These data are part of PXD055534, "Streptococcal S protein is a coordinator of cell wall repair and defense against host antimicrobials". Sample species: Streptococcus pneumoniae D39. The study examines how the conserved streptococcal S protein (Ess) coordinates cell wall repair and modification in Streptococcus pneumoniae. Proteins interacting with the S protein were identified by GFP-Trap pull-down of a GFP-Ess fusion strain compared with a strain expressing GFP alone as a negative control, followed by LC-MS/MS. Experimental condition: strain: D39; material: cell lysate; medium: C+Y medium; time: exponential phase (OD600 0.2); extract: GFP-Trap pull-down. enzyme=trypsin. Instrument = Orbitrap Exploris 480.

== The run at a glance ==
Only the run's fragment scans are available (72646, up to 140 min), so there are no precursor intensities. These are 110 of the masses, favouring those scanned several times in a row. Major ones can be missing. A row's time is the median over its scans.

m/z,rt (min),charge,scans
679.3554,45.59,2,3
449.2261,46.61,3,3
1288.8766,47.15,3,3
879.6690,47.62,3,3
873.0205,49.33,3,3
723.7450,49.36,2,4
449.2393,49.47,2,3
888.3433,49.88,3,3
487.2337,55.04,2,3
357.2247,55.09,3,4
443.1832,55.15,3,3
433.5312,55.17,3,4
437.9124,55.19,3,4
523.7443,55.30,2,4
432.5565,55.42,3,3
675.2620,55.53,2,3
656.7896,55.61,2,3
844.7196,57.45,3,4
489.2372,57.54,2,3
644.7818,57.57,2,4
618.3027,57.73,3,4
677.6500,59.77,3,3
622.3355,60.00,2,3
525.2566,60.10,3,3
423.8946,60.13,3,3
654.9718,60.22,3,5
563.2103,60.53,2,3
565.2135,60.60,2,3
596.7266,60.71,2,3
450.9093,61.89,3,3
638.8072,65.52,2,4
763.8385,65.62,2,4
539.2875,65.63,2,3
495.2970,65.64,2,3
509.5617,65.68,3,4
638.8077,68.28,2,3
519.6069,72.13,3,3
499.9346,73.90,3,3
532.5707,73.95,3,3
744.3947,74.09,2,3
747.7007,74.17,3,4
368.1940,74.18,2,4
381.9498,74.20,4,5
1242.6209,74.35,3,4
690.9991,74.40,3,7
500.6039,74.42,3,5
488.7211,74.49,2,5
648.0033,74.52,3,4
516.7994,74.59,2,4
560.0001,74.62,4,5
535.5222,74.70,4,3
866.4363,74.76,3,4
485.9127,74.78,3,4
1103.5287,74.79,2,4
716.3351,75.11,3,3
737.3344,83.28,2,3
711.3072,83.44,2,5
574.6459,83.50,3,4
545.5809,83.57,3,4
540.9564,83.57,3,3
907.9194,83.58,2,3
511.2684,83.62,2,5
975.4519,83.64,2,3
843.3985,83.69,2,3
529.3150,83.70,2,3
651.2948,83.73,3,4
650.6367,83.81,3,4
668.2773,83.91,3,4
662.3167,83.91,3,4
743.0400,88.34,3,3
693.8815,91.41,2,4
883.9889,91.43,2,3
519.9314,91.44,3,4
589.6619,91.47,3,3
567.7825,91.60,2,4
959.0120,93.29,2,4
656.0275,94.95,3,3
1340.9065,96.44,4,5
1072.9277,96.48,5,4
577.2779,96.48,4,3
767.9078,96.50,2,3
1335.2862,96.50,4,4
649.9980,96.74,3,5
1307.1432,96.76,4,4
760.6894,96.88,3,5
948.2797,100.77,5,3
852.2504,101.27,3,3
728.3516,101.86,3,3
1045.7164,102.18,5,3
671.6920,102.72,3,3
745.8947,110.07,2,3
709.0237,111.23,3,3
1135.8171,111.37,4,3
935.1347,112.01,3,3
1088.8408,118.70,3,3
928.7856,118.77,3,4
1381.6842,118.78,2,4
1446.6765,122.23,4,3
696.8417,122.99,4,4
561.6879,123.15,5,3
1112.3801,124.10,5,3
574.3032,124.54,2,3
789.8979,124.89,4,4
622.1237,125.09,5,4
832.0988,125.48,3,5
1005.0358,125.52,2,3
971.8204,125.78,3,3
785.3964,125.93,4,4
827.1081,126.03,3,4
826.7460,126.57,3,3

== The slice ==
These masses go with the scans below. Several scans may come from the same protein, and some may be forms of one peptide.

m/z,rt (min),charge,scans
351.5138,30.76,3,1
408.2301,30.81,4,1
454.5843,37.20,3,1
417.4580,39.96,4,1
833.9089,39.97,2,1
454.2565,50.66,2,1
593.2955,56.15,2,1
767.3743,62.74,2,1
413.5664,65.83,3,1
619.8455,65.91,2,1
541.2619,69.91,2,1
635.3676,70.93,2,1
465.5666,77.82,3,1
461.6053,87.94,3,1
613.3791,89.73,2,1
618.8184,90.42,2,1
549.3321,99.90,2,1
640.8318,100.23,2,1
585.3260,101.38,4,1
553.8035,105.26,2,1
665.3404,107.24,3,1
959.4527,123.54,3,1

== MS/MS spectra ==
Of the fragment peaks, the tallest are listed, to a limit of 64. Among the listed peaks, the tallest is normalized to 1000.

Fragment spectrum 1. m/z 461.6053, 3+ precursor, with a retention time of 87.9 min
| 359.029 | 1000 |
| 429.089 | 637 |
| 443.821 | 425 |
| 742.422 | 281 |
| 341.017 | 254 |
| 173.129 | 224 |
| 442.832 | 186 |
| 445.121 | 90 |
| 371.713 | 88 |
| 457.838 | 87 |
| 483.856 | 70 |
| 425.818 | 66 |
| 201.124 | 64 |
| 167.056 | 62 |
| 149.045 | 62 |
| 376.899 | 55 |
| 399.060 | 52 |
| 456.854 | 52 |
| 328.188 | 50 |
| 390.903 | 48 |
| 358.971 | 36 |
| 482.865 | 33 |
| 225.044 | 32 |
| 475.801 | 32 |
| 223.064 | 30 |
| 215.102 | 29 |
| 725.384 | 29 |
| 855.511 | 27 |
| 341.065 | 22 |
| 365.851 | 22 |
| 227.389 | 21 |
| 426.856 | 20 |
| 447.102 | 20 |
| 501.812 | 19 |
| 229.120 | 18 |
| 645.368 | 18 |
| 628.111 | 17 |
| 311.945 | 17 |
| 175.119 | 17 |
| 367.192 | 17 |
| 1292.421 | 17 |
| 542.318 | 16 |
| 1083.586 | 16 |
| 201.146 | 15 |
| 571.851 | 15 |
Peak identities: y1 +R = 175.119; y5 = 645.368; y6 +P = 742.422; y6++ = 371.713; y7 +L = 855.511; y9++ +DL = 542.318; b2 +TV = 201.124; y6-NH3 = 725.384; y8-H2O++ = 475.801; a2 = 173.129
Suggested sequence: TVVDLLPNVKER, firm

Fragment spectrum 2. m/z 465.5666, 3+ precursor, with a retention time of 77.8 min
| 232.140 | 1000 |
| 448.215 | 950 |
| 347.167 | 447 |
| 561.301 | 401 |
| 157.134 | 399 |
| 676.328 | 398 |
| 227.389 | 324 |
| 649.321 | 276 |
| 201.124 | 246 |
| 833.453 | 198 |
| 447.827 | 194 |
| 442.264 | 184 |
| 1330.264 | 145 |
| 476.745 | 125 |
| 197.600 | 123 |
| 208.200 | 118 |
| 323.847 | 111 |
Peak identities: y2 +GR = 232.140; y3 +D = 347.167; y4 +T = 448.215; y5 +L = 561.301; y6 +D = 676.328; y8++ +IY = 476.745; a2 = 157.134
Suggested sequence: AIEEIYDLTDGR, firm

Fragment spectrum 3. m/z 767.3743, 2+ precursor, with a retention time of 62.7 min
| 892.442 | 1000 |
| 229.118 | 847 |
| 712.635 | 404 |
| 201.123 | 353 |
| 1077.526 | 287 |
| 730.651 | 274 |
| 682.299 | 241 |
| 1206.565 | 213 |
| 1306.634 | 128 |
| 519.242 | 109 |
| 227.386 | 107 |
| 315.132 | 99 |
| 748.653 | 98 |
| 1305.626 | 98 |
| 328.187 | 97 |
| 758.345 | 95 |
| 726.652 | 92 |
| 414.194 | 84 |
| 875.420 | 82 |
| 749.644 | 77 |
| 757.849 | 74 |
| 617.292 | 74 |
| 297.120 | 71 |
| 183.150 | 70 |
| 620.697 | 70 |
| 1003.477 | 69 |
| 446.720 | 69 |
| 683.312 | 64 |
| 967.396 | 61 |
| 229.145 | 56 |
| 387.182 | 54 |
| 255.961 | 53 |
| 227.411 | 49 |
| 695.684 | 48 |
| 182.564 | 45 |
Peak identities: y4 = 519.242; y5 +Y = 682.299; y7 +PI = 892.442; y7++ = 446.720; y9 +GQ = 1077.526; y10 +E = 1206.565; y11 +V = 1305.626; b2 +VE = 229.118; b3 +V = 328.187; y3-H2O = 387.182; y7-NH3 = 875.420; y8-NH3 = 1003.477; a2 = 201.123; internal EGQ-H2O = 297.120; internal EGQ = 315.132; internal PIYNE = 617.292; y11 13C = 1306.634
Suggested sequence: VEVEGQPIYNEEK, firm

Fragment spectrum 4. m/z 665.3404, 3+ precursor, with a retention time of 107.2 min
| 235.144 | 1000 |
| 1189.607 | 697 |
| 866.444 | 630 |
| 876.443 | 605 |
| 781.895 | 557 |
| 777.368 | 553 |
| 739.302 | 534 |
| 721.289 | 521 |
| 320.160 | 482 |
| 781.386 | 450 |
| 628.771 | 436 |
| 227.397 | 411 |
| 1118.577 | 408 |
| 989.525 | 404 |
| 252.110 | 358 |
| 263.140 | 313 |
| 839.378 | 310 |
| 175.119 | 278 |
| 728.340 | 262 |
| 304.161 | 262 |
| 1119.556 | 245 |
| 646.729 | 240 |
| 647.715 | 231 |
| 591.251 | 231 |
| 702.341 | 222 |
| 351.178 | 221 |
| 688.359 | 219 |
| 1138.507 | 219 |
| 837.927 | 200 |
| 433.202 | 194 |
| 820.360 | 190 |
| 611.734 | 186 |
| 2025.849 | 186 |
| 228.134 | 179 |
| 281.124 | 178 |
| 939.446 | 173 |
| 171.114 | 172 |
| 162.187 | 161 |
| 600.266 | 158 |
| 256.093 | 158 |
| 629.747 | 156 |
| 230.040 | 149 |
Peak identities: y1 +R = 175.119; y2 +E = 304.161; y3 +E = 433.202; y6 +TKD = 777.368; y8 +LV = 989.525; y10 +AE = 1189.607; y12++ +SV = 688.359; y14++ +GE = 781.386; y15++ +L = 837.927; y16++ +G = 866.444; b2 +VY = 263.140; b3 +G = 320.160; b9 = 876.443; b11 +EL = 1118.577; y17-NH3++ = 939.446; a2 = 235.144; internal GL = 171.114; internal GLG = 228.134; y14++ 13C = 781.895
Suggested sequence: VYGLGESVAELVTKDEER, firm

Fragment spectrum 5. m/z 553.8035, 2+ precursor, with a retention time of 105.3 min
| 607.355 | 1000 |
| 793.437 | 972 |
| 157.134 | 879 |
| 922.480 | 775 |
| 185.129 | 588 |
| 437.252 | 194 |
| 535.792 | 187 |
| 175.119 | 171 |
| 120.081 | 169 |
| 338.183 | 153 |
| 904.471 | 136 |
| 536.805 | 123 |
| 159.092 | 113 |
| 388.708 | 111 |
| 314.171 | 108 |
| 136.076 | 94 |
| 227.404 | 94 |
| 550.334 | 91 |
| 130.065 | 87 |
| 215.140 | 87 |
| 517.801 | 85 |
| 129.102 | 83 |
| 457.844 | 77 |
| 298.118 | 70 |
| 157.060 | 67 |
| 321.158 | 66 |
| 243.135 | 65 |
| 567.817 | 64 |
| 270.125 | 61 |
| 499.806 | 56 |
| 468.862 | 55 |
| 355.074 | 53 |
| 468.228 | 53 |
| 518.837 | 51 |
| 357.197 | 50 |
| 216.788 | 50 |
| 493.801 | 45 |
Peak identities: y1 +R = 175.119; y2 +Y = 338.183; y3 +V = 437.252; y4 +L = 550.334; y5 +G = 607.355; y6 +W = 793.437; y7 +E = 922.480; b2 +AL = 185.129; b3 +E = 314.171; y2-NH3 = 321.158; y6-NH3++ = 388.708; y7-H2O = 904.471; a2 = 157.134; internal LE-CO = 215.140; internal LE = 243.135; immonium Y = 136.076; immonium W = 159.092
Suggested sequence: ALEWGLVYR, firm

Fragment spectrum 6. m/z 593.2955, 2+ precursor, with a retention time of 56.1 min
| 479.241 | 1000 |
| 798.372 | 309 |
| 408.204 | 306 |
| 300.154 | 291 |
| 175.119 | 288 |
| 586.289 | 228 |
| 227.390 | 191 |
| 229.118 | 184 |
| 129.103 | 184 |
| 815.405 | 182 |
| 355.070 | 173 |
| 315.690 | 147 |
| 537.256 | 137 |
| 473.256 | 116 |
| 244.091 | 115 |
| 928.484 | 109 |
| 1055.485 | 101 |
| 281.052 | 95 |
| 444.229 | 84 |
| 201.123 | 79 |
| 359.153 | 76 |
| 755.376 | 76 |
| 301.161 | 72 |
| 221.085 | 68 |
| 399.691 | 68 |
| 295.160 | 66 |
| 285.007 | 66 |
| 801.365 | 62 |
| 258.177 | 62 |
Peak identities: no ion series assigned
Suggested sequence: not identified

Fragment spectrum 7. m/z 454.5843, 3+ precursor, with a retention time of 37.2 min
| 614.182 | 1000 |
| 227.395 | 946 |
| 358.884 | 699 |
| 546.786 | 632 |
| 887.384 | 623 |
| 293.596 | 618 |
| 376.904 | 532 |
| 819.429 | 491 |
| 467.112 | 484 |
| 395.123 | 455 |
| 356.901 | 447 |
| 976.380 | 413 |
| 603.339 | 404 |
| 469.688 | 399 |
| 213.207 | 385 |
Peak identities: y7 = 819.429; y10++ +SSV = 546.786; y11++ +I = 603.339
Suggested sequence: GVISSVTDDKGRK, good

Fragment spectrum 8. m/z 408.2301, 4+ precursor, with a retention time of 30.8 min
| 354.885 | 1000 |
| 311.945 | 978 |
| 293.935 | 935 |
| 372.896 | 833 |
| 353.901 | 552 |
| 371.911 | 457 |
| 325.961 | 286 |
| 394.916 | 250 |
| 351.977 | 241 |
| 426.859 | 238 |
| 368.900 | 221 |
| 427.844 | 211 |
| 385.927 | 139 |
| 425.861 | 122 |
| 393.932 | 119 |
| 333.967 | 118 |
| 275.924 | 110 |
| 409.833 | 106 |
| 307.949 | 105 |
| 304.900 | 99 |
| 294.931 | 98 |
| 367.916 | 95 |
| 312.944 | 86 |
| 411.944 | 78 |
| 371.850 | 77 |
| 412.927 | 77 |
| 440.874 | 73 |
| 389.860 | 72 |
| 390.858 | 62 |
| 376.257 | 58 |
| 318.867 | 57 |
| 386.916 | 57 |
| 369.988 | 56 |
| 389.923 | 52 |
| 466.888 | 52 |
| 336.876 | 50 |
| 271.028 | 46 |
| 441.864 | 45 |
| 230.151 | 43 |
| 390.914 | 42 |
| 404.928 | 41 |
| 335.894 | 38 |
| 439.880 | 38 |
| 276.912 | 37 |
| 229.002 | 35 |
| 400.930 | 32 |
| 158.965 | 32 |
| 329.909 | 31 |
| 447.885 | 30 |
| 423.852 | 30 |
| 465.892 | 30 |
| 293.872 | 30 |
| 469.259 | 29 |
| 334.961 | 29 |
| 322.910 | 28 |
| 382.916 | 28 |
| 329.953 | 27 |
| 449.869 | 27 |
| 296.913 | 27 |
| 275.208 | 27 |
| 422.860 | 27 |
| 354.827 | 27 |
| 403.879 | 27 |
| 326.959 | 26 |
Peak identities: y2 +KK = 275.208; y3 +T = 376.257; b8++ = 469.259; a2 = 230.151
Suggested sequence: KEISQLHTM(ox)AVTKK, tentative

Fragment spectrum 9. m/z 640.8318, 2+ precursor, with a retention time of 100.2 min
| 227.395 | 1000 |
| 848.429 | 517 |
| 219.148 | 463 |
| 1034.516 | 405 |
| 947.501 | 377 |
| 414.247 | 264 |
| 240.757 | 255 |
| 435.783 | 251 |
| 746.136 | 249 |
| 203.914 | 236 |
Peak identities: y8 = 848.429; y9 +V = 947.501; y10 +S = 1034.516; a2 = 219.148
Suggested sequence: VFSVGGDLVEMK, good

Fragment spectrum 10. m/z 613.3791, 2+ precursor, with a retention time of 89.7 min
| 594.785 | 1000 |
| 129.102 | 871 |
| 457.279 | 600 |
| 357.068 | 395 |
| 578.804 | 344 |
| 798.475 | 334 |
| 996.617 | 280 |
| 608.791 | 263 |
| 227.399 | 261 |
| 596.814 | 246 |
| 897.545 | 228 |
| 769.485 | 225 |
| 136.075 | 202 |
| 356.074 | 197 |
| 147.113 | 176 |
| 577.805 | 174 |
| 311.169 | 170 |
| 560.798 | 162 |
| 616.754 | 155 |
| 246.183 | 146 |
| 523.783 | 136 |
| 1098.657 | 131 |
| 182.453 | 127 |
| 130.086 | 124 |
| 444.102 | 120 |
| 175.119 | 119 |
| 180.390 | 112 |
Peak identities: y1 +K = 147.113; y2 +V = 246.183; y4 +PN = 457.279; y7 +DLL = 798.475; y8 +V = 897.545; y9 +V = 996.617; b7 = 769.485; y1-H2O = 129.102; y1-NH3 = 130.086
Suggested sequence: KTVVDLLPNVK, firm

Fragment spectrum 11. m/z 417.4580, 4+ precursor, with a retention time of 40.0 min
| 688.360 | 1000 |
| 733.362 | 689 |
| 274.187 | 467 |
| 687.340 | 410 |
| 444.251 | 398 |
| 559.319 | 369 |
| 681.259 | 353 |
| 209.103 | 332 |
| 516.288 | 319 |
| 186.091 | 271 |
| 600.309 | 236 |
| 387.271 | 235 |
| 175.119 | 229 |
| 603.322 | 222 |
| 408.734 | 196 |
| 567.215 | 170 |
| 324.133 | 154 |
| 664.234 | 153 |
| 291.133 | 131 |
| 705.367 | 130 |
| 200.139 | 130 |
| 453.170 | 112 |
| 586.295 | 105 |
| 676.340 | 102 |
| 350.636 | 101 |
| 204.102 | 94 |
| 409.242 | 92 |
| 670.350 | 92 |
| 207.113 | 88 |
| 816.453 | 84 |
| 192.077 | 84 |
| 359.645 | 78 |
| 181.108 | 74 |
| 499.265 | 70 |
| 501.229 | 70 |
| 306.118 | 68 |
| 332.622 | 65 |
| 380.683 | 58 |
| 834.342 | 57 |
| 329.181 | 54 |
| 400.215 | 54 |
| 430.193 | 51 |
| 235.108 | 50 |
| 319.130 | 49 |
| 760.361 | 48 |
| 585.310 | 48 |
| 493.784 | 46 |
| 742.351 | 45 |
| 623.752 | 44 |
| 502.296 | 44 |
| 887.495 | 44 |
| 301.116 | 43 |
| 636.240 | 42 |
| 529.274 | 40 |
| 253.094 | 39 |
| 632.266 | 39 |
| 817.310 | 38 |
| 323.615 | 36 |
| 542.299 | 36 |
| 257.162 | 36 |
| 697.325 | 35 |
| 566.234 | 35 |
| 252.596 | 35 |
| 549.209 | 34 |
Peak identities: y1 +R = 175.119; y2 +V = 274.187; y3 +I = 387.271; y4 +D = 502.296; y5 +G = 559.319; y6 +E = 688.360; y7 +K = 816.453; y7++ = 408.734; y8 +A = 887.495; y8++ = 444.251; y9++ +V = 493.784; b2 +AH = 209.103; b3 +D = 324.133; b4 +E = 453.170; b5 +N = 567.215; b6 +N = 681.259; b13++ = 697.325; y2-NH3 = 257.162; y6-H2O = 670.350; y7-NH3++ = 400.215; b3-H2O = 306.118; b5-H2O = 549.209; b6-NH3 = 664.234; b6-NH3++ = 332.622; b8-NH3 = 834.342; b12-NH3++ = 632.266; a2 = 181.108; internal AK = 200.139; internal HD = 253.094; internal AKE = 329.181; internal KEGD = 430.193
Suggested sequence: AHDENNVAKEGDIVR, firm

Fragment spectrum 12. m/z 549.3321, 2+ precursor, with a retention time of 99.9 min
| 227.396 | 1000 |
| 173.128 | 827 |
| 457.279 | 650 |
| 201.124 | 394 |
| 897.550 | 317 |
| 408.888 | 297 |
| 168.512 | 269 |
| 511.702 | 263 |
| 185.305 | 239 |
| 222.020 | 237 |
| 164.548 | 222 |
Peak identities: y4 = 457.279; y8 = 897.550; b2 +TV = 201.124; a2 = 173.128
Suggested sequence: TVVDLLPNVK, tentative

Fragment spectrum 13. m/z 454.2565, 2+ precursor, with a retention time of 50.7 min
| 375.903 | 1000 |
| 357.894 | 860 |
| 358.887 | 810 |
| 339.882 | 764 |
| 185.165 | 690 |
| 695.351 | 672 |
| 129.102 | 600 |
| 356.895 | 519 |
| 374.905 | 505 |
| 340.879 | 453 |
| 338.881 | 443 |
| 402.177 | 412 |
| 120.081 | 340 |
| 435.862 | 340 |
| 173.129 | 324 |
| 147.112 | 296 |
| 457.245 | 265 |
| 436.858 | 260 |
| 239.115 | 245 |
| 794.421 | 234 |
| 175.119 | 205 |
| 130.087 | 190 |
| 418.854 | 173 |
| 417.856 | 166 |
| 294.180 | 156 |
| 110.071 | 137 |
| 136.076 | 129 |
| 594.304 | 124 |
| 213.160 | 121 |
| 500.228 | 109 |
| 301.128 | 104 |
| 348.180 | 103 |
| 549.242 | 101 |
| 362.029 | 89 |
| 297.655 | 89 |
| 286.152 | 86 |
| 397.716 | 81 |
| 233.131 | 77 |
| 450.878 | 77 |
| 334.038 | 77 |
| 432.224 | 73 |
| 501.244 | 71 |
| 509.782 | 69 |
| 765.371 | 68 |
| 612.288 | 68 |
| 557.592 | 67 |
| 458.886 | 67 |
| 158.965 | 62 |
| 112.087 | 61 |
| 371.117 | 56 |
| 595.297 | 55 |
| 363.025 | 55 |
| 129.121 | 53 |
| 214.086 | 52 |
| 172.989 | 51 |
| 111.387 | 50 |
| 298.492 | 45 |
Peak identities: y1 +K = 147.112; y2 +F = 294.180; y3 +Y = 457.245; y4 +H = 594.304; y4++ = 297.655; y5 +T = 695.351; y5++ = 348.180; y6 +V = 794.421; y6++ = 397.716; b2 +LV = 213.160; y1-H2O = 129.102; y1-NH3 = 130.087; a2 = 185.165; internal THY = 402.177; internal VTHY = 501.244; internal THYF = 549.242; immonium H = 110.071; immonium F = 120.081; immonium Y = 136.076
Suggested sequence: LVTHYFK, firm

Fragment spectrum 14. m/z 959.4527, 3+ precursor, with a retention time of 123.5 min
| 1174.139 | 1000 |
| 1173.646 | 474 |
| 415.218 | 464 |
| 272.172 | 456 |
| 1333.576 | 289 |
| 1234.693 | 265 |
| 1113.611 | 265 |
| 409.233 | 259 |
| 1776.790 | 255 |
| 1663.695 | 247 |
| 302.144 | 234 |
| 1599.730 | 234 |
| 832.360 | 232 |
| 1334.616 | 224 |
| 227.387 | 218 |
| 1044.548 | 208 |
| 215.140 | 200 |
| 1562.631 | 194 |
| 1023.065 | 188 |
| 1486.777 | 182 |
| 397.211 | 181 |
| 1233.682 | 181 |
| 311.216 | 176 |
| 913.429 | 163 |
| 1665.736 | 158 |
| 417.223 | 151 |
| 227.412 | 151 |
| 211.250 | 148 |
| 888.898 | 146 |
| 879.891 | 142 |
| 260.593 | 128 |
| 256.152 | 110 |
Peak identities: y2 +PR = 272.172; y3 +H = 409.233; y7 = 913.429; y11 = 1333.576; y13 +ND = 1562.631; y14 +T = 1663.695; y14++ = 832.360; y15 +L = 1776.790; y15++ = 888.898; y15-H2O++ = 879.891
Suggested sequence: LDWDTSGVLILTNDGDFTDEM(ox)IHPR, good

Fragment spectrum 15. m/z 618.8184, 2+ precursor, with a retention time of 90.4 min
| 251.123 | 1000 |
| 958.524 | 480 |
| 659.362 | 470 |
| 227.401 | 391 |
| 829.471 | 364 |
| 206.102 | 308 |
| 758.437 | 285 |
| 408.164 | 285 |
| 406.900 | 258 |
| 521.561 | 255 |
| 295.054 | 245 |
Peak identities: y6 = 659.362; y7 +V = 758.437; y8 +A = 829.471; y9 +E = 958.524; b3 +MFE = 408.164; a2 = 251.123
Suggested sequence: MFEAVGLQVDK, good

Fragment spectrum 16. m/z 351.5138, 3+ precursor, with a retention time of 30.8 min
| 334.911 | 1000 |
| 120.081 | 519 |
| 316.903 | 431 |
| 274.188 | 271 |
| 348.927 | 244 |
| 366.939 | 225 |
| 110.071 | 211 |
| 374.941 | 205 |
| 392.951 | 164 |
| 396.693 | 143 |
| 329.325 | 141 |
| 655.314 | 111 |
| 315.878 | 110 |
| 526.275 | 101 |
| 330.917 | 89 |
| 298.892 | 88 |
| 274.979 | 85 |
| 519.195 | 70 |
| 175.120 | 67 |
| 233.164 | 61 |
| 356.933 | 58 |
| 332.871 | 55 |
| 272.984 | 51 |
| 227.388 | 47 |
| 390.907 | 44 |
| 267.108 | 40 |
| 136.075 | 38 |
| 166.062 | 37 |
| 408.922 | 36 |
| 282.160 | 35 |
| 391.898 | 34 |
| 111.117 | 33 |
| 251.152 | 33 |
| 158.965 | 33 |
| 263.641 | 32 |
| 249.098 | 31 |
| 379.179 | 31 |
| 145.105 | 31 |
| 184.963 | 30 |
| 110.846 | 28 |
Peak identities: y1 +R = 175.120; y2 +V = 274.188; y4 +HD = 526.275; y4++ = 263.641; y5 +E = 655.314; y6++ +H = 396.693; a2 = 233.164; internal HEHD = 519.195; immonium H = 110.071; immonium F = 120.081
Suggested sequence: FIHEHDVR, firm

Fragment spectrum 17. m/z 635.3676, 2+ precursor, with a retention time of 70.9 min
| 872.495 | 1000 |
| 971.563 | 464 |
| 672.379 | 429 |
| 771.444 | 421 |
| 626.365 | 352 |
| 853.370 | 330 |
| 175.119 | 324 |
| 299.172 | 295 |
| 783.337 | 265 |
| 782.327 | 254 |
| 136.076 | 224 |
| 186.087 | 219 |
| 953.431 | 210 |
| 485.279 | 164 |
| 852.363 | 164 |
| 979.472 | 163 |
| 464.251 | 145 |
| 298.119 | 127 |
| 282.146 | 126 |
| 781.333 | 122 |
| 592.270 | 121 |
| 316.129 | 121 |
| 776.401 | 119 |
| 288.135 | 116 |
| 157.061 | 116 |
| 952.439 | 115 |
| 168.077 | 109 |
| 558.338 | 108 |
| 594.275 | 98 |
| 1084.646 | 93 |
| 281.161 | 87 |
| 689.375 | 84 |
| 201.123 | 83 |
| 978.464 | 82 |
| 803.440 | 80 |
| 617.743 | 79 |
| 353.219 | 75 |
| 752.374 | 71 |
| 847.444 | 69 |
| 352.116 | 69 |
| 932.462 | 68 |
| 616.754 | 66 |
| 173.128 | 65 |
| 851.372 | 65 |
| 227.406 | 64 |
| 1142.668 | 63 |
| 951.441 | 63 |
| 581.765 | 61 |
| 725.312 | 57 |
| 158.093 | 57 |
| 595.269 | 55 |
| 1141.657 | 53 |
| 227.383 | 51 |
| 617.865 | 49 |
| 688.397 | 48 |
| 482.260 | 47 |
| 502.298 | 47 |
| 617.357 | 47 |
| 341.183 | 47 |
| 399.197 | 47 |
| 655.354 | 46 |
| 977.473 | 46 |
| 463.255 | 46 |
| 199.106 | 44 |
Peak identities: y1 +R = 175.119; y5 = 558.338; y6 +N = 672.379; y7 +V = 771.444; y8 +T = 872.495; y9 +V = 971.563; y10 +L = 1084.646; b2 +QG = 186.087; b3 +L = 299.172; y6-NH3 = 655.354; b2-H2O = 168.077; b3-H2O = 281.161; b3-NH3 = 282.146; b5-NH3 = 482.260; a2 = 158.093; precursor-H2O++ = 626.365; internal VT-CO = 173.128; internal VT = 201.123; internal VNGQ = 399.197
Suggested sequence: QGLVTVNGQVVR, firm

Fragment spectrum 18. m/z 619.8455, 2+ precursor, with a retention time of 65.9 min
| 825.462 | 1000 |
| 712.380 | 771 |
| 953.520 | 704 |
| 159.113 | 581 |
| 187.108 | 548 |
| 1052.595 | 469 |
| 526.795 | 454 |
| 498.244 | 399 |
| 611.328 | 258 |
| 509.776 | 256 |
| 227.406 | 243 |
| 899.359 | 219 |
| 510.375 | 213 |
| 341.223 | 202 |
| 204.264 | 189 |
Peak identities: y4 = 498.244; y5 +I = 611.328; y6 +T = 712.380; y7 +L = 825.462; y8 +Q = 953.520; y9 +V = 1052.595; y9++ = 526.795; b2 +SV = 187.108; a2 = 159.113; internal VQL = 341.223
Suggested sequence: SVVQLTIHEGR, firm

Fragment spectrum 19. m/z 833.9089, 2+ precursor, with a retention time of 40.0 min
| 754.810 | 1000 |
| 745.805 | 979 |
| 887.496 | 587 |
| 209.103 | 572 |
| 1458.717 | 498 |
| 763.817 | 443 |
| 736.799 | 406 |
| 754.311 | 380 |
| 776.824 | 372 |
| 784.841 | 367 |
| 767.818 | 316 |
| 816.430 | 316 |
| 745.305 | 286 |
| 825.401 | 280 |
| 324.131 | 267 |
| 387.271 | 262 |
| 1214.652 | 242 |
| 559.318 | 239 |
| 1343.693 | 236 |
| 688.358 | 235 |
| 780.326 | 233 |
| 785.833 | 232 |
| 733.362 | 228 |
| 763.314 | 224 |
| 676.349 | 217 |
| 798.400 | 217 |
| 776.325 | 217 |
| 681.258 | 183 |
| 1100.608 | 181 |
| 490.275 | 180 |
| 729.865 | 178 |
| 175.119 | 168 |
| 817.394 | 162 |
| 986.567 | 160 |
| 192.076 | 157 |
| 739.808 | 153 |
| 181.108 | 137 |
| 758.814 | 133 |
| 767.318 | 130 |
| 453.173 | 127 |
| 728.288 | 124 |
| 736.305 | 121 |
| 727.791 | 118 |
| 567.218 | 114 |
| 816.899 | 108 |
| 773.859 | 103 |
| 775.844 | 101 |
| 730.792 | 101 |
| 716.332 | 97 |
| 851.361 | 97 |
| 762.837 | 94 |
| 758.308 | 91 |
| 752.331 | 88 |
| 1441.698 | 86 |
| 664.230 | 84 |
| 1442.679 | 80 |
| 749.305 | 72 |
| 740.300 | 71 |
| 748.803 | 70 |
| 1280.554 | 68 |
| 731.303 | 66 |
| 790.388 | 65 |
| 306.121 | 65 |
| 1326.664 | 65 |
Same neutral mass as scan 11, in a different charge state and at about the same time. Recurring here: scan 11's b4, b5, b6, y1, y3, y5, y6 and y8.
Peak identities: y1 +R = 175.119; y3 +IV = 387.271; y5 +GD = 559.318; y6 +E = 688.358; y8 +AK = 887.496; y9 +V = 986.567; y10 +N = 1100.608; y11 +N = 1214.652; y12 +E = 1343.693; y13 +D = 1458.717; y13++ = 729.865; y14++ +H = 798.400; b2 +AH = 209.103; b3 +D = 324.131; b4 +E = 453.173; b5 +N = 567.218; b6 +N = 681.258; b7 +V = 780.326; b8 +A = 851.361; b12 = 1280.554; y12-NH3 = 1326.664; y13-NH3 = 1441.698; b3-H2O = 306.121; b6-NH3 = 664.230; a2 = 181.108; a7 = 752.331; precursor-NH3++ = 825.401
Suggested sequence: AHDENNVAKEGDIVR, firm

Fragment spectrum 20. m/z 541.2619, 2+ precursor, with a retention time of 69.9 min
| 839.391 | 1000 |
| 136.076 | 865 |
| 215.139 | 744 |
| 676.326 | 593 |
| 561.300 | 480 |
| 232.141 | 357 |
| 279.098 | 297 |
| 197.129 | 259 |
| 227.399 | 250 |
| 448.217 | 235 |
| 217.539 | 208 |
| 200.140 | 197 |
Compared with scan 2, this peptide measures about 313.17 Da lighter. Shared peaks include scan 2's y2, y4, y5 and y6.
Peak identities: y2 +GR = 232.141; y4 +TD = 448.217; y5 +L = 561.300; y6 +D = 676.326; y7 +Y = 839.391; a2 = 215.139; internal YD = 279.098; immonium Y = 136.076
Suggested sequence: EIYDLTDGR, firm

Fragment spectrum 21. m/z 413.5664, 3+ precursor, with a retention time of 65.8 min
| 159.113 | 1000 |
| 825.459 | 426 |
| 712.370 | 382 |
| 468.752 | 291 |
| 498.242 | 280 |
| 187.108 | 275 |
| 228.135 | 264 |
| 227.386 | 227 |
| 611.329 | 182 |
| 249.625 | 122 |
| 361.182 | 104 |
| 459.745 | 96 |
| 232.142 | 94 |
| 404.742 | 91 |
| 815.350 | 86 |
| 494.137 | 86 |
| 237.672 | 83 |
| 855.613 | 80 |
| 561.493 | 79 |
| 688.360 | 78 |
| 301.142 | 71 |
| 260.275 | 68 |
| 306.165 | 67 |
Same neutral mass as scan 18, at another charge and at about the same time. The peaks in common include scan 18's b2, y4, y5, y6 and y7.
Peak identities: y2 +GR = 232.142; y3 +E = 361.182; y4 +H = 498.242; y4++ = 249.625; y5 +I = 611.329; y5++ = 306.165; y6 +T = 712.370; y7 +L = 825.459; b2 +SV = 187.108; y8-NH3++ = 468.752; a2 = 159.113; internal VQ = 228.135
Suggested sequence: SVVQLTIHEGR, firm

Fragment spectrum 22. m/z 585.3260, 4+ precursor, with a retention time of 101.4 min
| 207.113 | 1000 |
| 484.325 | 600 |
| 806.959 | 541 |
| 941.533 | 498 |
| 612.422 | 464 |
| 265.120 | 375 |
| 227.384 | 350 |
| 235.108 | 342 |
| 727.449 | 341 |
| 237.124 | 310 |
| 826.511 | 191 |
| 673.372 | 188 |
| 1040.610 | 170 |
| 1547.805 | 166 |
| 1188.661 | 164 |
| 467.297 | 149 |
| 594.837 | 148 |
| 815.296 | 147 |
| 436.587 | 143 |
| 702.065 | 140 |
Peak identities: y4 = 484.325; y5 +K = 612.422; y6 +D = 727.449; y7 +V = 826.511; y8 +D = 941.533; y9 +V = 1040.610; y12++ +ASF = 673.372; y15++ +PGL = 806.959; y19+++ = 702.065; b2 +AY = 235.108; y4-NH3 = 467.297; a2 = 207.113; internal YT-CO = 237.124; internal YT = 265.120
Suggested sequence: AYTYVKPGLASFVDVDKPVIR, good

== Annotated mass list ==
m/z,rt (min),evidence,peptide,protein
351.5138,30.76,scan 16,FIHEHDVR,"Type II restriction endonuclease, putative (A0A0H2ZPQ1)"
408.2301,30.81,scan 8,KEISQLHTM(ox)AVTKK (uncertain),"rluB, if the peptide is right"
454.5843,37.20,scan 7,GVISSVTDDKGRK,rluB
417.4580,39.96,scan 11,AHDENNVAKEGDIVR,rpsQ
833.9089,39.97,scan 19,AHDENNVAKEGDIVR,rpsQ
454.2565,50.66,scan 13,LVTHYFK,adh
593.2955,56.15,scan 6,unlabelled,-
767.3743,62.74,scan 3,VEVEGQPIYNEEK,rluB
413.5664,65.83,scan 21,SVVQLTIHEGR,rluB
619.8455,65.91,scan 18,SVVQLTIHEGR,rluB
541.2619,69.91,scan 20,EIYDLTDGR,adh
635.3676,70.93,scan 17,QGLVTVNGQVVR,rluB
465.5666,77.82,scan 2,AIEEIYDLTDGR,adh
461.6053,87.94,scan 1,TVVDLLPNVKER,rluB
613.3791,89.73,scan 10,KTVVDLLPNVK,rluB
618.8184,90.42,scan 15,MFEAVGLQVDK,rluB
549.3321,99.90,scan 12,TVVDLLPNVK (uncertain),"rluB, if the peptide is right"
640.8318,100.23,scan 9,VFSVGGDLVEMK,fabM
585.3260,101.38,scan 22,AYTYVKPGLASFVDVDKPVIR,adh
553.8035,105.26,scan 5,ALEWGLVYR,fabM
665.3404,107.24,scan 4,VYGLGESVAELVTKDEER,"Type II restriction endonuclease, putative (A0A0H2ZPQ1)"
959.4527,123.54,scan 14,LDWDTSGVLILTNDGDFTDEM(ox)IHPR,rluB

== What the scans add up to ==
- Scans 1, 3, 7, 10, 14, 15, 17, 18 and 21: 8 peptides of Pseudouridine synthase (rluB, A0A0H2ZM97). These scans cover residues 24-35, 47-59, 69-93, 100-124, 175-185 and 192-202 of its 240 residues. Scans 8 and 12 may belong here too.
- Scans 2, 13, 20 and 22: 4 peptides of Alcohol dehydrogenase (adh, A0A4J1WZ75). These scans cover residues 3-23, 225-236 and 315-321 of its 352 residues.
- Scans 4 and 16: 2 peptides of Type II restriction endonuclease, putative (SPD_1079, A0A0H2ZPQ1). These scans cover residues 392-399 and 700-717 of its 1084 residues.
- Scans 5 and 9: 2 peptides of Trans-2-decenoyl-[acyl-carrier-protein] isomerase (fabM, Q8DR19). These scans cover residues 58-69 and 174-182 of its 261 residues.